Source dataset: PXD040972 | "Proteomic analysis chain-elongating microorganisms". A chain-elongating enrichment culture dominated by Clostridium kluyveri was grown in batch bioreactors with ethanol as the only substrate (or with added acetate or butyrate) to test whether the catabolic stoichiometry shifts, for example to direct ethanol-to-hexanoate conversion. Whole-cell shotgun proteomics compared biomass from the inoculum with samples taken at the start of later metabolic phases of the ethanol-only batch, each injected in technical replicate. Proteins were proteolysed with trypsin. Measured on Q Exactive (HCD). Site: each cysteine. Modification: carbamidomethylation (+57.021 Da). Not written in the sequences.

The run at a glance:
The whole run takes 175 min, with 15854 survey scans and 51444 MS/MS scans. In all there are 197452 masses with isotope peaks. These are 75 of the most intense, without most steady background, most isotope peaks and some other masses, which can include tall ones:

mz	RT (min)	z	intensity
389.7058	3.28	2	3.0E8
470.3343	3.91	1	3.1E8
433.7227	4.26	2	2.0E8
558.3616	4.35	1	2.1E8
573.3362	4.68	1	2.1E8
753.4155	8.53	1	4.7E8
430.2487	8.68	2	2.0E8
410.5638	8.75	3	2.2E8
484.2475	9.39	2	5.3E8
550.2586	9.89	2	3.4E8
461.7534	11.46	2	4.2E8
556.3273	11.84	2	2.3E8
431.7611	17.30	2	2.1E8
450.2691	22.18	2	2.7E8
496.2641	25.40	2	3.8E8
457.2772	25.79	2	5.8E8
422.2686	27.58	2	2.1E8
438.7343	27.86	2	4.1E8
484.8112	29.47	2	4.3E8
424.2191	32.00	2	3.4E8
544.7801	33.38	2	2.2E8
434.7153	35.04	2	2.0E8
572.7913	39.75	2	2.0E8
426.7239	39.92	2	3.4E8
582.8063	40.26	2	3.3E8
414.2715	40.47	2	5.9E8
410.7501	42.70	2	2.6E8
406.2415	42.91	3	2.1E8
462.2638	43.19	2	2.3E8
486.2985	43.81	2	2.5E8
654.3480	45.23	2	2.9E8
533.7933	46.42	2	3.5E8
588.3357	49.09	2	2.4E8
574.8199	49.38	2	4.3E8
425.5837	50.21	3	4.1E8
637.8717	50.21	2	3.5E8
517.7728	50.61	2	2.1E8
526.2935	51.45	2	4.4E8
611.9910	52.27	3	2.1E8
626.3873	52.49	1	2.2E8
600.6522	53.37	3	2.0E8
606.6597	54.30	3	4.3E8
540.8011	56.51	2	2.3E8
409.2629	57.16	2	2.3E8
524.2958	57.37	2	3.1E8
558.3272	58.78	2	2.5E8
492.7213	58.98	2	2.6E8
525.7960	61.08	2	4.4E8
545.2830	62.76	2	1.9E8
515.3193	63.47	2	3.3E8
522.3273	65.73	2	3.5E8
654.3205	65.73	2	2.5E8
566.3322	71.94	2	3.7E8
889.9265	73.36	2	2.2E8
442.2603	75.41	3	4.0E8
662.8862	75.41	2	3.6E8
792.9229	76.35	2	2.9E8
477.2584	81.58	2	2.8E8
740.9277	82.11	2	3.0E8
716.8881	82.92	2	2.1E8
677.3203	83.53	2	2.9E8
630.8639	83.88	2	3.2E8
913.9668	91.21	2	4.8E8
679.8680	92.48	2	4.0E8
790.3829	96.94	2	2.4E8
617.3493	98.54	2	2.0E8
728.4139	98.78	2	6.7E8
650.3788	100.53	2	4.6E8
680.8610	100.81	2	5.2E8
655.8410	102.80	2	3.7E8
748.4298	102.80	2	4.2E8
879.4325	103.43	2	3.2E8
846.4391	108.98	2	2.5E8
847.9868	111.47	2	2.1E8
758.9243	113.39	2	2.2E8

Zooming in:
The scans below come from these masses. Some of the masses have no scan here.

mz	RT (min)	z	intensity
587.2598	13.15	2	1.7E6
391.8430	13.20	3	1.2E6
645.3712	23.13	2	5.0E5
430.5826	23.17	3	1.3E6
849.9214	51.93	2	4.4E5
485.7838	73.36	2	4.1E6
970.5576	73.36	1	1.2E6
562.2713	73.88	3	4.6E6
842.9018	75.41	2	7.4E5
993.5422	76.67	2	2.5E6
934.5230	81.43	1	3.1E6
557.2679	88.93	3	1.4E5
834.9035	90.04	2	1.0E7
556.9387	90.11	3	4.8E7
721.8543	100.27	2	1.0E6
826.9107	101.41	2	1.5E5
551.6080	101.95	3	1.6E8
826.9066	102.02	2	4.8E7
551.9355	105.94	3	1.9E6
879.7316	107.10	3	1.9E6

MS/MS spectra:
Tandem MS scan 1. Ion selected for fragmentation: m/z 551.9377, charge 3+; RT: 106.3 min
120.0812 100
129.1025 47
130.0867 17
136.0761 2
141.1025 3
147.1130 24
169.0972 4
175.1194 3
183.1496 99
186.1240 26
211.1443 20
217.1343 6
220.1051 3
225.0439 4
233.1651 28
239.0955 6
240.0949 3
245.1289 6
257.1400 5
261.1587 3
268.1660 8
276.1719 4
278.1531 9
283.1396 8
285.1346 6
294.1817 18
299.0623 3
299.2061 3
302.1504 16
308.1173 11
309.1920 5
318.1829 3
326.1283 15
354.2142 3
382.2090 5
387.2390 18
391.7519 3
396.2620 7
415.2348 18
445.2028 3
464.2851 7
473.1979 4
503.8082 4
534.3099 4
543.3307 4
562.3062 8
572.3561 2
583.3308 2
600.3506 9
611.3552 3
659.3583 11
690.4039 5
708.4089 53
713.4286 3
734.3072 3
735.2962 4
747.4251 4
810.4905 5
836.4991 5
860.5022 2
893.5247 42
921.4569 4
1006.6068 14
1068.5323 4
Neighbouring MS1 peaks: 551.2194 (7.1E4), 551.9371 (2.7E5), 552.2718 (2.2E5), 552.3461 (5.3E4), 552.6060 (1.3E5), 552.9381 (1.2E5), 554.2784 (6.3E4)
What it could be:
1) FIGMHFFN(deam)PANVMK (confidence 0.75)
Fragment matches: {"120.08": "Imm-F", "129.10": "y1-H2O", "130.09": "y1-NH3", "147.11": "y1", "233.17": "a2", "261.16": "b2", "278.15": "y2", "283.14": "PAN internal", "318.18": "b3", "326.13": "GMH internal", "382.21": "PANV internal", "473.20": "GMHF internal", "562.31": "y5", "659.36": "y6", "921.46": "y8", "1068.53": "y9"}

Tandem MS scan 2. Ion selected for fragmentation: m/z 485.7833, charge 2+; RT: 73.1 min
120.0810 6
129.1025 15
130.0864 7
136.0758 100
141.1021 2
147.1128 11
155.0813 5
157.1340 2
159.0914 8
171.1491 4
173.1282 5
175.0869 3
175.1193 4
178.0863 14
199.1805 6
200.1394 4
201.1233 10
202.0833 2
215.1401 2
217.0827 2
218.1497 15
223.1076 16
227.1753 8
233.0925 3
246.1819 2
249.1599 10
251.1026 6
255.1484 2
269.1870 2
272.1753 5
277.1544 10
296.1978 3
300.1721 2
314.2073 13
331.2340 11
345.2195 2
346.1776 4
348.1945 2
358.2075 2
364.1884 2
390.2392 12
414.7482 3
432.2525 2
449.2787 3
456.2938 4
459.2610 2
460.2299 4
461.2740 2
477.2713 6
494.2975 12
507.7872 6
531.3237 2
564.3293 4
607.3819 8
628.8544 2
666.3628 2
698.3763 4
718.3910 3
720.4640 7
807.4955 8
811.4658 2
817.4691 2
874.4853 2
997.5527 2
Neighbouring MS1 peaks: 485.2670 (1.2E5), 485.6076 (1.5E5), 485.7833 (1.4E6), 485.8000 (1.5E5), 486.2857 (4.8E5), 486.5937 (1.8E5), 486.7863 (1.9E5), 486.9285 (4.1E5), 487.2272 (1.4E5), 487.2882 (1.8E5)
What it could be:
1) YSLLYIAK (confidence 0.99)
Fragment matches: {"129.10": "y1-H2O", "130.09": "y1-NH3", "136.08": "Imm-Y", "147.11": "y1", "199.18": "LL-CO internal", "200.14": "y2-H2O", "201.12": "y2-NH3", "218.15": "y2", "223.11": "a2", "227.18": "LL internal", "233.09": "b2-H2O", "249.16": "LY-CO internal", "251.10": "b2", "277.15": "LY internal", "314.21": "y3-NH3", "331.23": "y3", "346.18": "b3-H2O", "348.19": "YIA internal", "364.19": "b3", "390.24": "LLY internal", "449.28": "a4", "459.26": "b4-H2O", "461.27": "LYIA internal", "477.27": "b4", "494.30": "y4", "607.38": "y5", "720.46": "y6", "807.50": "y7"}

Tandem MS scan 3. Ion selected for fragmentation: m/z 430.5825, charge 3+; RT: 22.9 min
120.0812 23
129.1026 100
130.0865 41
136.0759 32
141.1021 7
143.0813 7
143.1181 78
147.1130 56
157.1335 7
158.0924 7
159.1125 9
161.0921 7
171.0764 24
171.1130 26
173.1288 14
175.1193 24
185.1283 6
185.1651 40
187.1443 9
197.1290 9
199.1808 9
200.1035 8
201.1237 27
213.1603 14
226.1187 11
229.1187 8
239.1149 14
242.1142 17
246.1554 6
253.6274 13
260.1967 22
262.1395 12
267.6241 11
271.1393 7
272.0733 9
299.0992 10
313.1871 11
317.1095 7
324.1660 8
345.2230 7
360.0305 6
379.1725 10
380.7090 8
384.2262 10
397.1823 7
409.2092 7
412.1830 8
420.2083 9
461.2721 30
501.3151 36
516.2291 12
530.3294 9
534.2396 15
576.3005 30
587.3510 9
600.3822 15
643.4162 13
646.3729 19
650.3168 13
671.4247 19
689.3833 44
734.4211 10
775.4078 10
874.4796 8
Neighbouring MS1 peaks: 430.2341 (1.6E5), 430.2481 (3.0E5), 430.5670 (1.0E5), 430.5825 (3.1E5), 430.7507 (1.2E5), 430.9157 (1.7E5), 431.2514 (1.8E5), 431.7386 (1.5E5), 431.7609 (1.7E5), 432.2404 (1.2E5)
What it could be:
1) HTASHILAQAIK (confidence 0.99)
Fragment matches: {"129.10": "y1-H2O", "130.09": "y1-NH3", "147.11": "y1", "239.11": "b2", "260.20": "y2", "267.62": "b5++", "271.14": "AQA internal", "313.19": "LAQ internal", "324.17": "b6++", "379.17": "b4-H2O", "380.71": "b7++", "384.23": "LAQA internal", "397.18": "b4", "516.23": "b5-H2O", "530.33": "y5", "534.24": "b5", "643.42": "y6"}

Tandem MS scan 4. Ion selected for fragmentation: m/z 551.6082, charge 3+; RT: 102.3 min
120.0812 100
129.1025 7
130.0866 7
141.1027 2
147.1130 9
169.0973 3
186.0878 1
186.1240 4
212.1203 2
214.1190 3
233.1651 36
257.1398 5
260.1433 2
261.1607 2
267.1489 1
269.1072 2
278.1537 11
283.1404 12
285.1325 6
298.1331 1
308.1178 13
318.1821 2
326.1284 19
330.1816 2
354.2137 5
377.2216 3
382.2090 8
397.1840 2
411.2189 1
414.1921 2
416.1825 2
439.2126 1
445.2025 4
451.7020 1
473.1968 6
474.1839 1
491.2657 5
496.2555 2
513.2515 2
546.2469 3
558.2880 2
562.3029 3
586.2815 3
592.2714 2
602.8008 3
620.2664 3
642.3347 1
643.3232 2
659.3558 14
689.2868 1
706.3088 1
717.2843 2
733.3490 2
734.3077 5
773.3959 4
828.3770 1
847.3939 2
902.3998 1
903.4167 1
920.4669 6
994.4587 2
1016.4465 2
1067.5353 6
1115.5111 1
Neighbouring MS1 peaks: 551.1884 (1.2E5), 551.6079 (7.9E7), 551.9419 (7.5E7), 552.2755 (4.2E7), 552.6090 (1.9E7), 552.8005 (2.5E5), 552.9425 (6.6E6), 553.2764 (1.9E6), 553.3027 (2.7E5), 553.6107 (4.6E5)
What it could be:
1) FIGMHFFNPANVMK (confidence 0.99)
Fragment matches: {"120.08": "Imm-F", "129.10": "y1-H2O", "130.09": "y1-NH3", "141.10": "PA-CO internal", "147.11": "y1", "169.10": "PA internal", "186.09": "AN internal", "186.12": "NV-CO internal", "214.12": "NV internal", "233.17": "a2", "257.14": "HF-CO internal", "260.14": "y2-H2O", "261.16": "b2", "269.11": "MH internal", "278.15": "y2", "283.14": "NPA internal", "285.13": "HF internal", "318.18": "b3", "326.13": "GMH internal", "330.18": "y6++", "377.22": "y3", "382.21": "PANV internal", "397.18": "NPAN internal", "439.21": "IGMH internal", "473.20": "GMHF internal", "491.27": "y4", "513.25": "PANVM internal", "546.25": "HFFN internal", "558.29": "a5", "562.30": "y5", "586.28": "b5", "602.80": "y10++", "642.33": "y6-NH3", "659.36": "y6", "733.35": "b6", "773.40": "y7", "920.47": "y8", "994.46": "b8", "1067.54": "y9"}

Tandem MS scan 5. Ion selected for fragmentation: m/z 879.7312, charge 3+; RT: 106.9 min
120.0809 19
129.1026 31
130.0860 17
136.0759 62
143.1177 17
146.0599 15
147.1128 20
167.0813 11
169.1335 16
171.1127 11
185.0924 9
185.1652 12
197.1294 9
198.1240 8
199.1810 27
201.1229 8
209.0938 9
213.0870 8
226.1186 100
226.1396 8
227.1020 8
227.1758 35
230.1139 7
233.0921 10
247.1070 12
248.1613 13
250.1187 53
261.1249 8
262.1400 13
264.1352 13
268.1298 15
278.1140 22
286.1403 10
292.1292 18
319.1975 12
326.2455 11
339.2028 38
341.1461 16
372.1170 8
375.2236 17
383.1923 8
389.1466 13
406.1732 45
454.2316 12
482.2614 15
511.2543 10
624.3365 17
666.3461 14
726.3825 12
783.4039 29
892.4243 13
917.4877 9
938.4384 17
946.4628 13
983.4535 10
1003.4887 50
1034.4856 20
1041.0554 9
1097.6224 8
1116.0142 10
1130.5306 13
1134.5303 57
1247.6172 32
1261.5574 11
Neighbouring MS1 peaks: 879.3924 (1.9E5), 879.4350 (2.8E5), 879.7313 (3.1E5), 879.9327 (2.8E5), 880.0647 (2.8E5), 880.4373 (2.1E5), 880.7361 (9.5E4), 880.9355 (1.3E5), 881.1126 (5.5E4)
What it could be:
1) NYQYPSTPSISHMFAMDYQLDK with an M+1 precursor (confidence 0.90)
Fragment matches: {"120.08": "Imm-F", "129.10": "y1-H2O", "130.09": "y1-NH3", "136.08": "Imm-Y", "147.11": "y1", "250.12": "a2", "262.14": "y2", "268.13": "PST-H2O internal", "278.11": "b2", "286.14": "PST internal", "375.22": "y3", "383.19": "PSTP internal", "389.15": "b3-NH3", "406.17": "b3", "666.35": "y5", "983.45": "y8", "1034.49": "y18++", "1116.01": "y19++", "1130.53": "y9", "1261.56": "y10"}

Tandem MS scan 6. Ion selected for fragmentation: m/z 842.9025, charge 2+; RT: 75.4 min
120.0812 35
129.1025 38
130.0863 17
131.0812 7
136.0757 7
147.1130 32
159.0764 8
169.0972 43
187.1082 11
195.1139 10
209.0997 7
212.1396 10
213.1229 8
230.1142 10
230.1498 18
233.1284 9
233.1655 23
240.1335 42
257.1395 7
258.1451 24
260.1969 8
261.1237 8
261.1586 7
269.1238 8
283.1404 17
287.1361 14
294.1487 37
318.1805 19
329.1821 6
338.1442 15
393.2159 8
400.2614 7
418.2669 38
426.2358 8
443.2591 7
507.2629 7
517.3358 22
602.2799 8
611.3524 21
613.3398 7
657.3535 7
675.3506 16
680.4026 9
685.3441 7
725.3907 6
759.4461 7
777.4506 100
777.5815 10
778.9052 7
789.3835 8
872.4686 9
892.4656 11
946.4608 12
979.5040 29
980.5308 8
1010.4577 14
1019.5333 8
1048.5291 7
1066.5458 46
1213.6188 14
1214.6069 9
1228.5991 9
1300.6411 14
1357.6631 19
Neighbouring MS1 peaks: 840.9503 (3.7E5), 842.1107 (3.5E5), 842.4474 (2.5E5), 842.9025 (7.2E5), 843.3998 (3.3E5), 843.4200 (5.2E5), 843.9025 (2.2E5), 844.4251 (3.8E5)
Compared with scan 4, this peptide measures about 31.99 Da heavier. Recurring here: that scan's b2, b3 and y1.
What it could be:
1) FIGM(ox)HFFNPANVM(ox)K (confidence 0.98)
Fragment matches: {"120.08": "Imm-F", "129.10": "y1-H2O", "130.09": "y1-NH3", "147.11": "y1", "230.15": "y2-CH4SO", "233.17": "a2", "261.16": "b2", "283.14": "NPA internal", "294.15": "y2", "318.18": "b3", "393.22": "y3", "443.26": "y4-CH4SO", "507.26": "y4", "602.28": "b5", "611.35": "y6-CH4SO", "675.35": "y6", "685.34": "b6-CH4SO", "725.39": "y7-CH4SO", "789.38": "y7", "872.47": "y8-CH4SO", "946.46": "b8-CH4SO", "1010.46": "b8", "1019.53": "y9-CH4SO", "1228.60": "b11-CH4SO"}

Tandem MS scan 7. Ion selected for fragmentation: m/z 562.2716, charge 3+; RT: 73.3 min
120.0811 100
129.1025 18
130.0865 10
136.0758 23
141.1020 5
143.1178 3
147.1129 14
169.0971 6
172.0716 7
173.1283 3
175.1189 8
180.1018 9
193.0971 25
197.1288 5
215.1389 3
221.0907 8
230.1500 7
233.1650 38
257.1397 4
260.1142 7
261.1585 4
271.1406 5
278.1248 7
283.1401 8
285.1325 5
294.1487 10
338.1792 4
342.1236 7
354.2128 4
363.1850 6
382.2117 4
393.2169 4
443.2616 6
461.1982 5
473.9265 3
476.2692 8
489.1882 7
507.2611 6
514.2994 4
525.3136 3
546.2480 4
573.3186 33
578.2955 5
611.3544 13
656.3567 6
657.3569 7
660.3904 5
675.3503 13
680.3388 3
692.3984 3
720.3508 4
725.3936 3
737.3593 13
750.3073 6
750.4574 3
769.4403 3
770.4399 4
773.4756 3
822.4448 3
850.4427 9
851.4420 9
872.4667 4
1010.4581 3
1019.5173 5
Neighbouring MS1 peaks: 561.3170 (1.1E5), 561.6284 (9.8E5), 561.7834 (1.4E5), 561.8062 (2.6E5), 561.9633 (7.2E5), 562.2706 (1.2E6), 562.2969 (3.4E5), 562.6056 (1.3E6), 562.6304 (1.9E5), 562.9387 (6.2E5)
Same neutral mass as scan 6, at another charge, but 2 min earlier. Recurring here: that scan's b2, b8, y1, y2, y3, y4 and y6.
What it could be:
1) FIGM(ox)HFFNPANVM(ox)K (confidence 0.98)
Fragment matches: {"120.08": "Imm-F", "129.10": "y1-H2O", "130.09": "y1-NH3", "147.11": "y1", "230.15": "y2-CH4SO", "233.17": "a2", "261.16": "b2", "283.14": "NPA internal", "294.15": "y2", "338.18": "y6++", "342.12": "GM(ox)H internal", "382.21": "PANV internal", "393.22": "y3", "443.26": "y4-CH4SO", "507.26": "y4", "514.30": "y5-CH4SO", "546.25": "HFFN internal", "578.30": "y5", "611.35": "y6-CH4SO", "675.35": "y6", "725.39": "y7-CH4SO", "872.47": "y8-CH4SO", "1010.46": "b8"}

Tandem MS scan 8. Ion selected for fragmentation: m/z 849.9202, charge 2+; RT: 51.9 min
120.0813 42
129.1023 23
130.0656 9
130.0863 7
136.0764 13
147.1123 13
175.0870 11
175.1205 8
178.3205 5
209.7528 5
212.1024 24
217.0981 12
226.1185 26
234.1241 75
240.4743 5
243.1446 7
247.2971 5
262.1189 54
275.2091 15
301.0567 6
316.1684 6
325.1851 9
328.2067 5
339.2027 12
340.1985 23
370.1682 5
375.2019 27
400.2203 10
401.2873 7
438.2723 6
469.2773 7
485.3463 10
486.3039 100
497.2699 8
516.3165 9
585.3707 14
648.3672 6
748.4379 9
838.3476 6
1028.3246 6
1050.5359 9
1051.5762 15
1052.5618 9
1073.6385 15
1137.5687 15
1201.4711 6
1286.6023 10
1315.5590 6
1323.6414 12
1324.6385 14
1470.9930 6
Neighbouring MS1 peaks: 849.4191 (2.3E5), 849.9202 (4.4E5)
What it could be:
1) NFIGESCAAYVPNKK with an M+1 precursor (confidence 0.99)
Fragment matches: {"120.08": "Imm-F", "129.10": "y1-H2O", "130.09": "y1-NH3", "136.08": "Imm-Y", "147.11": "y1", "212.10": "PN internal", "234.12": "a2", "243.14": "NK internal", "262.12": "b2", "275.21": "y2", "340.20": "PNK internal", "375.20": "b3", "469.28": "y4-NH3", "486.30": "y4", "585.37": "y5", "748.44": "y6", "1050.54": "y9", "1137.57": "y10", "1323.64": "y12", "1324.64": "y12 13C"}

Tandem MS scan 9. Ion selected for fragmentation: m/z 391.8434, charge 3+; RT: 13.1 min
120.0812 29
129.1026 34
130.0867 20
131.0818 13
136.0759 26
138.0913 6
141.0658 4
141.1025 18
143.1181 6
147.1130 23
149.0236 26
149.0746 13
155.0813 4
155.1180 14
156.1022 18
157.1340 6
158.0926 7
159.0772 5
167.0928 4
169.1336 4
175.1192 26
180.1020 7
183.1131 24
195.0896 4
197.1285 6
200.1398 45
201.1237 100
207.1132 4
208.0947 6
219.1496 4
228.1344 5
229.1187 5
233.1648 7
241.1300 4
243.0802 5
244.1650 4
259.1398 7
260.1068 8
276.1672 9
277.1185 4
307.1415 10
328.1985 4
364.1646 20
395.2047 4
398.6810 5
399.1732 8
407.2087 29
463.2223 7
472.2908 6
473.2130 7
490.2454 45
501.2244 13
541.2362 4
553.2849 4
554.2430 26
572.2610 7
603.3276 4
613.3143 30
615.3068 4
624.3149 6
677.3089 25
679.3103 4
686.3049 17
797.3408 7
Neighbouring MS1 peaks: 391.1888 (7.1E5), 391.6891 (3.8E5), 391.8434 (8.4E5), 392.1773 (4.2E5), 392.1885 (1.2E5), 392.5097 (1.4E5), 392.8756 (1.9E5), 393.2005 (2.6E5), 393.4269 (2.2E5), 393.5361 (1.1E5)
What it could be:
1) DIMQNAHGCK (confidence 0.99)
Fragment matches: {"129.10": "y1-H2O", "130.09": "y1-NH3", "147.11": "y1", "201.12": "a2", "229.12": "b2", "307.14": "y2", "364.16": "y3", "399.17": "y7-NH3++", "501.22": "y4", "572.26": "y5", "686.30": "y6", "797.34": "y7-NH3"}

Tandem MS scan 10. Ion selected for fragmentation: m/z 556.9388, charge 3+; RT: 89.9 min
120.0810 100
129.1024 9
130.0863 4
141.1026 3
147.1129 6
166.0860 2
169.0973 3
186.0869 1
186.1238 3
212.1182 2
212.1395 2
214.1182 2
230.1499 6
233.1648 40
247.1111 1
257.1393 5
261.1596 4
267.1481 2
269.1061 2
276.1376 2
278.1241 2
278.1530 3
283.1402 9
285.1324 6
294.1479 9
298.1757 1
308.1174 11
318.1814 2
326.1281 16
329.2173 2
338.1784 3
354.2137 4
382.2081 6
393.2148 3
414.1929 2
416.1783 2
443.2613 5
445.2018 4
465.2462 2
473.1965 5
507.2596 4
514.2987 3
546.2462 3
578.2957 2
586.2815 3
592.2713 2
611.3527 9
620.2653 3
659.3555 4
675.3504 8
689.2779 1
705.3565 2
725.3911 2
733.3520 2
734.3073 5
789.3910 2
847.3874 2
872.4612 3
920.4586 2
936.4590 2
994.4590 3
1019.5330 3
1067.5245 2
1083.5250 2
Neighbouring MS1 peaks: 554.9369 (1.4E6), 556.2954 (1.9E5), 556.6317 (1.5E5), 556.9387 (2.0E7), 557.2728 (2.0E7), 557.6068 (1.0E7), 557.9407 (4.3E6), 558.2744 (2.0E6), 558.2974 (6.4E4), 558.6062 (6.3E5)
Compared with scan 6, the neutral mass is about 16.00 Da lighter. Recurring here: scan 6's b2, b3, y1, y2, y3, y4, y6 and y7. Moved by the same mass: that scan's b5 to 586.28, b8 to 994.46.
What it could be:
1) FIGMHFFNPANVM(ox)K (confidence 0.99)
Fragment matches: {"120.08": "Imm-F", "129.10": "y1-H2O", "130.09": "y1-NH3", "141.10": "PA-CO internal", "147.11": "y1", "169.10": "PA internal", "186.09": "AN internal", "186.12": "NV-CO internal", "214.12": "NV internal", "230.15": "y2-CH4SO", "233.16": "a2", "247.11": "VM(ox) internal", "257.14": "HF-CO internal", "261.16": "b2", "269.11": "MH internal", "276.14": "y2-H2O", "283.14": "NPA internal", "285.13": "HF internal", "294.15": "y2", "318.18": "b3", "326.13": "GMH internal", "329.22": "y3-CH4SO", "338.18": "y6++", "382.21": "PANV internal", "393.21": "y3", "443.26": "y4-CH4SO", "473.20": "GMHF internal", "507.26": "y4", "514.30": "y5-CH4SO", "546.25": "HFFN internal", "578.30": "y5", "586.28": "b5", "611.35": "y6-CH4SO", "675.35": "y6", "705.36": "a6", "725.39": "y7-CH4SO", "733.35": "b6", "789.39": "y7", "872.46": "y8-CH4SO", "936.46": "y8", "994.46": "b8", "1019.53": "y9-CH4SO", "1083.53": "y9"}

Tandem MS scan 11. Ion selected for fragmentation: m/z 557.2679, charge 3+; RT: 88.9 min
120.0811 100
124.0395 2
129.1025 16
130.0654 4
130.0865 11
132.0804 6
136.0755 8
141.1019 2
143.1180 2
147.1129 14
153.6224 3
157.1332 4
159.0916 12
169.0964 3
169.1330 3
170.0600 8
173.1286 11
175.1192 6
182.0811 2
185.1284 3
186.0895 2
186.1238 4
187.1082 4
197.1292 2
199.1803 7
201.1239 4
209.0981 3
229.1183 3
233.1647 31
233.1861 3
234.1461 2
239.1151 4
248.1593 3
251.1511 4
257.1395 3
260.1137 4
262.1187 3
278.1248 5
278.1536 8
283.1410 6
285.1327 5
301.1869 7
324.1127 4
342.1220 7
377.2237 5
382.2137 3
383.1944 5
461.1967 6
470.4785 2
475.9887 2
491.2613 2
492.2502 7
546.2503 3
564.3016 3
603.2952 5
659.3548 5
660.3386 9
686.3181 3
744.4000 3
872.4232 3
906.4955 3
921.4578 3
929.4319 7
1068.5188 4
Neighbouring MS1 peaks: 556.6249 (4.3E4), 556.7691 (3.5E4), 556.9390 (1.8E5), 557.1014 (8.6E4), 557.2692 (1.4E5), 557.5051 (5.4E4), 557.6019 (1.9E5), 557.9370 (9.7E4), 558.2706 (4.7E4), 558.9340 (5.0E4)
Relative to scan 6, this peptide measures about 15.01 Da lighter. The peaks in common include that scan's y1. Moved by the same mass: that scan's y4 to 492.25, y6 to 660.34.
What it could be:
1) FIGM(ox)HFFNPAN(deam)VMK (confidence 0.80)
2) FIGM(ox)HFFN(deam)PANVMK (confidence 0.15)
The peaks do not settle the modification site.
Fragment matches (first sequence): {"120.08": "Imm-F", "129.10": "y1-H2O", "130.09": "y1-NH3", "141.10": "PA-CO internal", "147.11": "y1", "169.10": "PA internal", "233.16": "a2", "257.14": "HF-CO internal", "262.12": "FN internal", "278.15": "y2", "283.14": "NPA internal", "285.13": "HF internal", "342.12": "GM(ox)H internal", "377.22": "y3", "383.19": "PAN(deam)V internal", "492.25": "y4", "546.25": "HFFN internal", "603.30": "y10++", "660.34": "y6", "921.46": "y8", "1068.52": "y9"}

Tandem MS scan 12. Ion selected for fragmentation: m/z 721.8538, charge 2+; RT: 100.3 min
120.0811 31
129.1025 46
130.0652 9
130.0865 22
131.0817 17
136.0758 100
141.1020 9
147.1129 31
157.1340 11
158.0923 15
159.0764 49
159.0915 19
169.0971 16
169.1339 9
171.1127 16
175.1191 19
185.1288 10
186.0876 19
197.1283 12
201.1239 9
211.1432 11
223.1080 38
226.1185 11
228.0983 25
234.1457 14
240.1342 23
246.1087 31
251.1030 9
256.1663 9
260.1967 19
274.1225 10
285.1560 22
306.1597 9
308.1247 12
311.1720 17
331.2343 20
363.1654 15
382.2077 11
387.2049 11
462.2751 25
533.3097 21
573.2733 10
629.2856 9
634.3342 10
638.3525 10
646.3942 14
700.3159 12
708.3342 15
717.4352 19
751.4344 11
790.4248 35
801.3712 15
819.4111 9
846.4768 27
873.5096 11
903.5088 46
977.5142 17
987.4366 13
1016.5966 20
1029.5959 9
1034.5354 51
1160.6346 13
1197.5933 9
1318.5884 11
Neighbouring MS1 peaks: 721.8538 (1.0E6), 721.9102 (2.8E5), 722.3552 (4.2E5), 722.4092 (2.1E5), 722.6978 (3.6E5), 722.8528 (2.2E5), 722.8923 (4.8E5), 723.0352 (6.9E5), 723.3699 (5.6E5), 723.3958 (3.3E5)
What it could be:
1) TGSYGMEALAMAIK (confidence 0.99)
Fragment matches: {"129.10": "y1-H2O", "130.09": "y1-NH3", "131.08": "a2", "136.08": "Imm-Y", "147.11": "y1", "157.13": "AL-CO internal", "159.08": "b2", "185.13": "AL internal", "223.11": "SY-CO internal", "228.10": "b3-H2O", "246.11": "b3", "251.10": "SY internal", "256.17": "ALA internal", "260.20": "y2", "274.12": "AMA internal", "308.12": "GSY internal", "331.23": "y3", "387.20": "ALAM internal", "462.28": "y4", "533.31": "y5", "646.39": "y6", "717.44": "y7", "846.48": "y8", "977.51": "y9", "1034.54": "y10", "1197.59": "y11"}

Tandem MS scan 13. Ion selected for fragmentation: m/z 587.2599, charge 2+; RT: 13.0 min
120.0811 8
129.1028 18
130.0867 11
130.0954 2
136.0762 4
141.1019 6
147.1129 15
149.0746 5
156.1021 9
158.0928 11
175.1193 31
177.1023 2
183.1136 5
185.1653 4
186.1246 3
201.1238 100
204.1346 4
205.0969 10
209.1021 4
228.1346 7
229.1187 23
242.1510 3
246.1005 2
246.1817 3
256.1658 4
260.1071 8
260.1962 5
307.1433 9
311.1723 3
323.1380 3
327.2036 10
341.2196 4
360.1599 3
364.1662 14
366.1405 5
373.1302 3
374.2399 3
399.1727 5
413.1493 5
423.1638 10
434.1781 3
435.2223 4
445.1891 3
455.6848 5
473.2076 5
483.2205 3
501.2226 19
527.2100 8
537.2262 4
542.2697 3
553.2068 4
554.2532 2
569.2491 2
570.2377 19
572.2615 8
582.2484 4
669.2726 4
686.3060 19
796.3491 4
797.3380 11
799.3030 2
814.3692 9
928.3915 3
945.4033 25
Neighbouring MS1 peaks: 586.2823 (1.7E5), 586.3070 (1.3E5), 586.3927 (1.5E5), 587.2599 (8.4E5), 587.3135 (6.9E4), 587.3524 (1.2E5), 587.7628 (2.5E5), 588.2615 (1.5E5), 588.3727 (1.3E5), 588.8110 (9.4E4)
Same neutral mass as scan 9, in a different charge state and at about the same time. The peaks in common include that scan's b2, y1, y2, y3, y4, y5 and y6.
What it could be:
1) DIMQNAHGCK (confidence 0.99)
Fragment matches: {"129.10": "y1-H2O", "130.09": "y1-NH3", "147.11": "y1", "201.12": "a2", "209.10": "AH internal", "229.12": "b2", "260.11": "MQ internal", "307.14": "y2", "360.16": "b3", "364.17": "y3", "399.17": "y7-NH3++", "445.19": "MQNA internal", "473.21": "y8++", "501.22": "y4", "572.26": "y5", "669.27": "y6-NH3", "686.31": "y6", "797.34": "y7-NH3", "814.37": "y7", "945.40": "y8"}

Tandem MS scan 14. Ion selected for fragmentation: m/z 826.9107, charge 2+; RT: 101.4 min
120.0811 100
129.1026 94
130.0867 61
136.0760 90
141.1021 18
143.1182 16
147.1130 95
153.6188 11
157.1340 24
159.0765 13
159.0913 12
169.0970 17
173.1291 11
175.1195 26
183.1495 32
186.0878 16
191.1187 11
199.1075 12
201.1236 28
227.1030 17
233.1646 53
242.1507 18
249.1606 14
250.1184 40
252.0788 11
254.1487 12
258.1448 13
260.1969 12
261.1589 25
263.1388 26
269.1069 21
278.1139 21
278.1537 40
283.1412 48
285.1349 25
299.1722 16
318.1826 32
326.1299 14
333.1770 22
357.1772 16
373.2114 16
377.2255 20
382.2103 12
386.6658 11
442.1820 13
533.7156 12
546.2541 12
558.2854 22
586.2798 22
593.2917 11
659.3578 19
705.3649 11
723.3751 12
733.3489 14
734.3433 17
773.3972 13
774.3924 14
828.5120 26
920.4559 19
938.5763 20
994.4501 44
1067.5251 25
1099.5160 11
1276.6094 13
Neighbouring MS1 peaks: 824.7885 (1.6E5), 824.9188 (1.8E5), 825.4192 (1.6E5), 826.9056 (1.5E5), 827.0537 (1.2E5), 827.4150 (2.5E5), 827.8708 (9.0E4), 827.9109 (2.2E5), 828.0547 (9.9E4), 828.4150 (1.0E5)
Same neutral mass as scan 4, at another charge. Recurring here: scan 4's b8, y1, y2, y3, y6, y7, y8 and y9.
What it could be:
1) FIGMHFFNPANVMK (confidence 0.99)
Fragment matches: {"120.08": "Imm-F", "129.10": "y1-H2O", "130.09": "y1-NH3", "147.11": "y1", "233.16": "a2", "261.16": "b2", "278.15": "y2", "283.14": "NPA internal", "318.18": "b3", "326.13": "GMH internal", "377.23": "y3", "382.21": "PANV internal", "546.25": "b9++", "558.29": "a5", "586.28": "b5", "659.36": "y6", "733.35": "b6", "773.40": "y7", "920.46": "y8", "994.45": "b8", "1067.53": "y9", "1276.61": "b11"}

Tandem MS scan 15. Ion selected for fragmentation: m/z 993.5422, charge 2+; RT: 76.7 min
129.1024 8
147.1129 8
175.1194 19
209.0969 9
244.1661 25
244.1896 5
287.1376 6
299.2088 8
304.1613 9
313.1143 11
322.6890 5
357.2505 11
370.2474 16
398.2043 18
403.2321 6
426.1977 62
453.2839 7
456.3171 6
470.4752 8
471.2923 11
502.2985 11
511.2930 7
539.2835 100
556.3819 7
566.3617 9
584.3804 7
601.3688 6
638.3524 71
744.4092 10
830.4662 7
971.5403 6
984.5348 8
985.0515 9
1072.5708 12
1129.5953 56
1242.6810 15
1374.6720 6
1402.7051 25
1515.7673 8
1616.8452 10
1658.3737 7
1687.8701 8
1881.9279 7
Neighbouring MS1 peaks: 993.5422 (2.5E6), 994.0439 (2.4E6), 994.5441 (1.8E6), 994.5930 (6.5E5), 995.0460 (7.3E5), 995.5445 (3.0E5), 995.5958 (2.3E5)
What it could be:
1) KGLATLCIGGGQGTAVVVER (confidence 0.99)
Fragment matches: {"175.12": "y1", "287.14": "y2-NH3", "299.21": "b3", "304.16": "y2", "370.25": "b4", "403.23": "y3", "453.28": "b5-H2O", "471.29": "b5", "502.30": "y4", "556.38": "a6", "566.36": "b6-H2O", "584.38": "b6", "601.37": "y5", "744.41": "b7", "830.47": "y8", "971.54": "b10", "984.53": "precursor-H2O++", "1072.57": "y11", "1129.60": "y12", "1242.68": "y13", "1402.71": "y14", "1616.85": "y16", "1687.87": "y17"}

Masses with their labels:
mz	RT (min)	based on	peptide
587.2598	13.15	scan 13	DIMQNAHGCK
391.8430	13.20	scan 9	DIMQNAHGCK
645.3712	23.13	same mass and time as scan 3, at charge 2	HTASHILAQAIK
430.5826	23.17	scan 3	HTASHILAQAIK
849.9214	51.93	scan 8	NFIGESCAAYVPNKK with an M+1 precursor
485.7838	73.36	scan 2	YSLLYIAK
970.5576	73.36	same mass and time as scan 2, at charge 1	YSLLYIAK
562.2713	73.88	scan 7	FIGM(ox)HFFNPANVM(ox)K
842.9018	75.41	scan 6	FIGM(ox)HFFNPANVM(ox)K
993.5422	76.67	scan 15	KGLATLCIGGGQGTAVVVER
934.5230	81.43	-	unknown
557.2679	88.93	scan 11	FIGM(ox)HFFNPAN(deam)VMK (site uncertain)
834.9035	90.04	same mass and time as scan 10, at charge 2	FIGMHFFNPANVM(ox)K
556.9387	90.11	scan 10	FIGMHFFNPANVM(ox)K
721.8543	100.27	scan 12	TGSYGMEALAMAIK
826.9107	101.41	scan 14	FIGMHFFNPANVMK
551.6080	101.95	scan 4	FIGMHFFNPANVMK
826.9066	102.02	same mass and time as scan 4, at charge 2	FIGMHFFNPANVMK
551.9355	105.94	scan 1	FIGMHFFN(deam)PANVMK (uncertain)
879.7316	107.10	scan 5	NYQYPSTPSISHMFAMDYQLDK with an M+1 precursor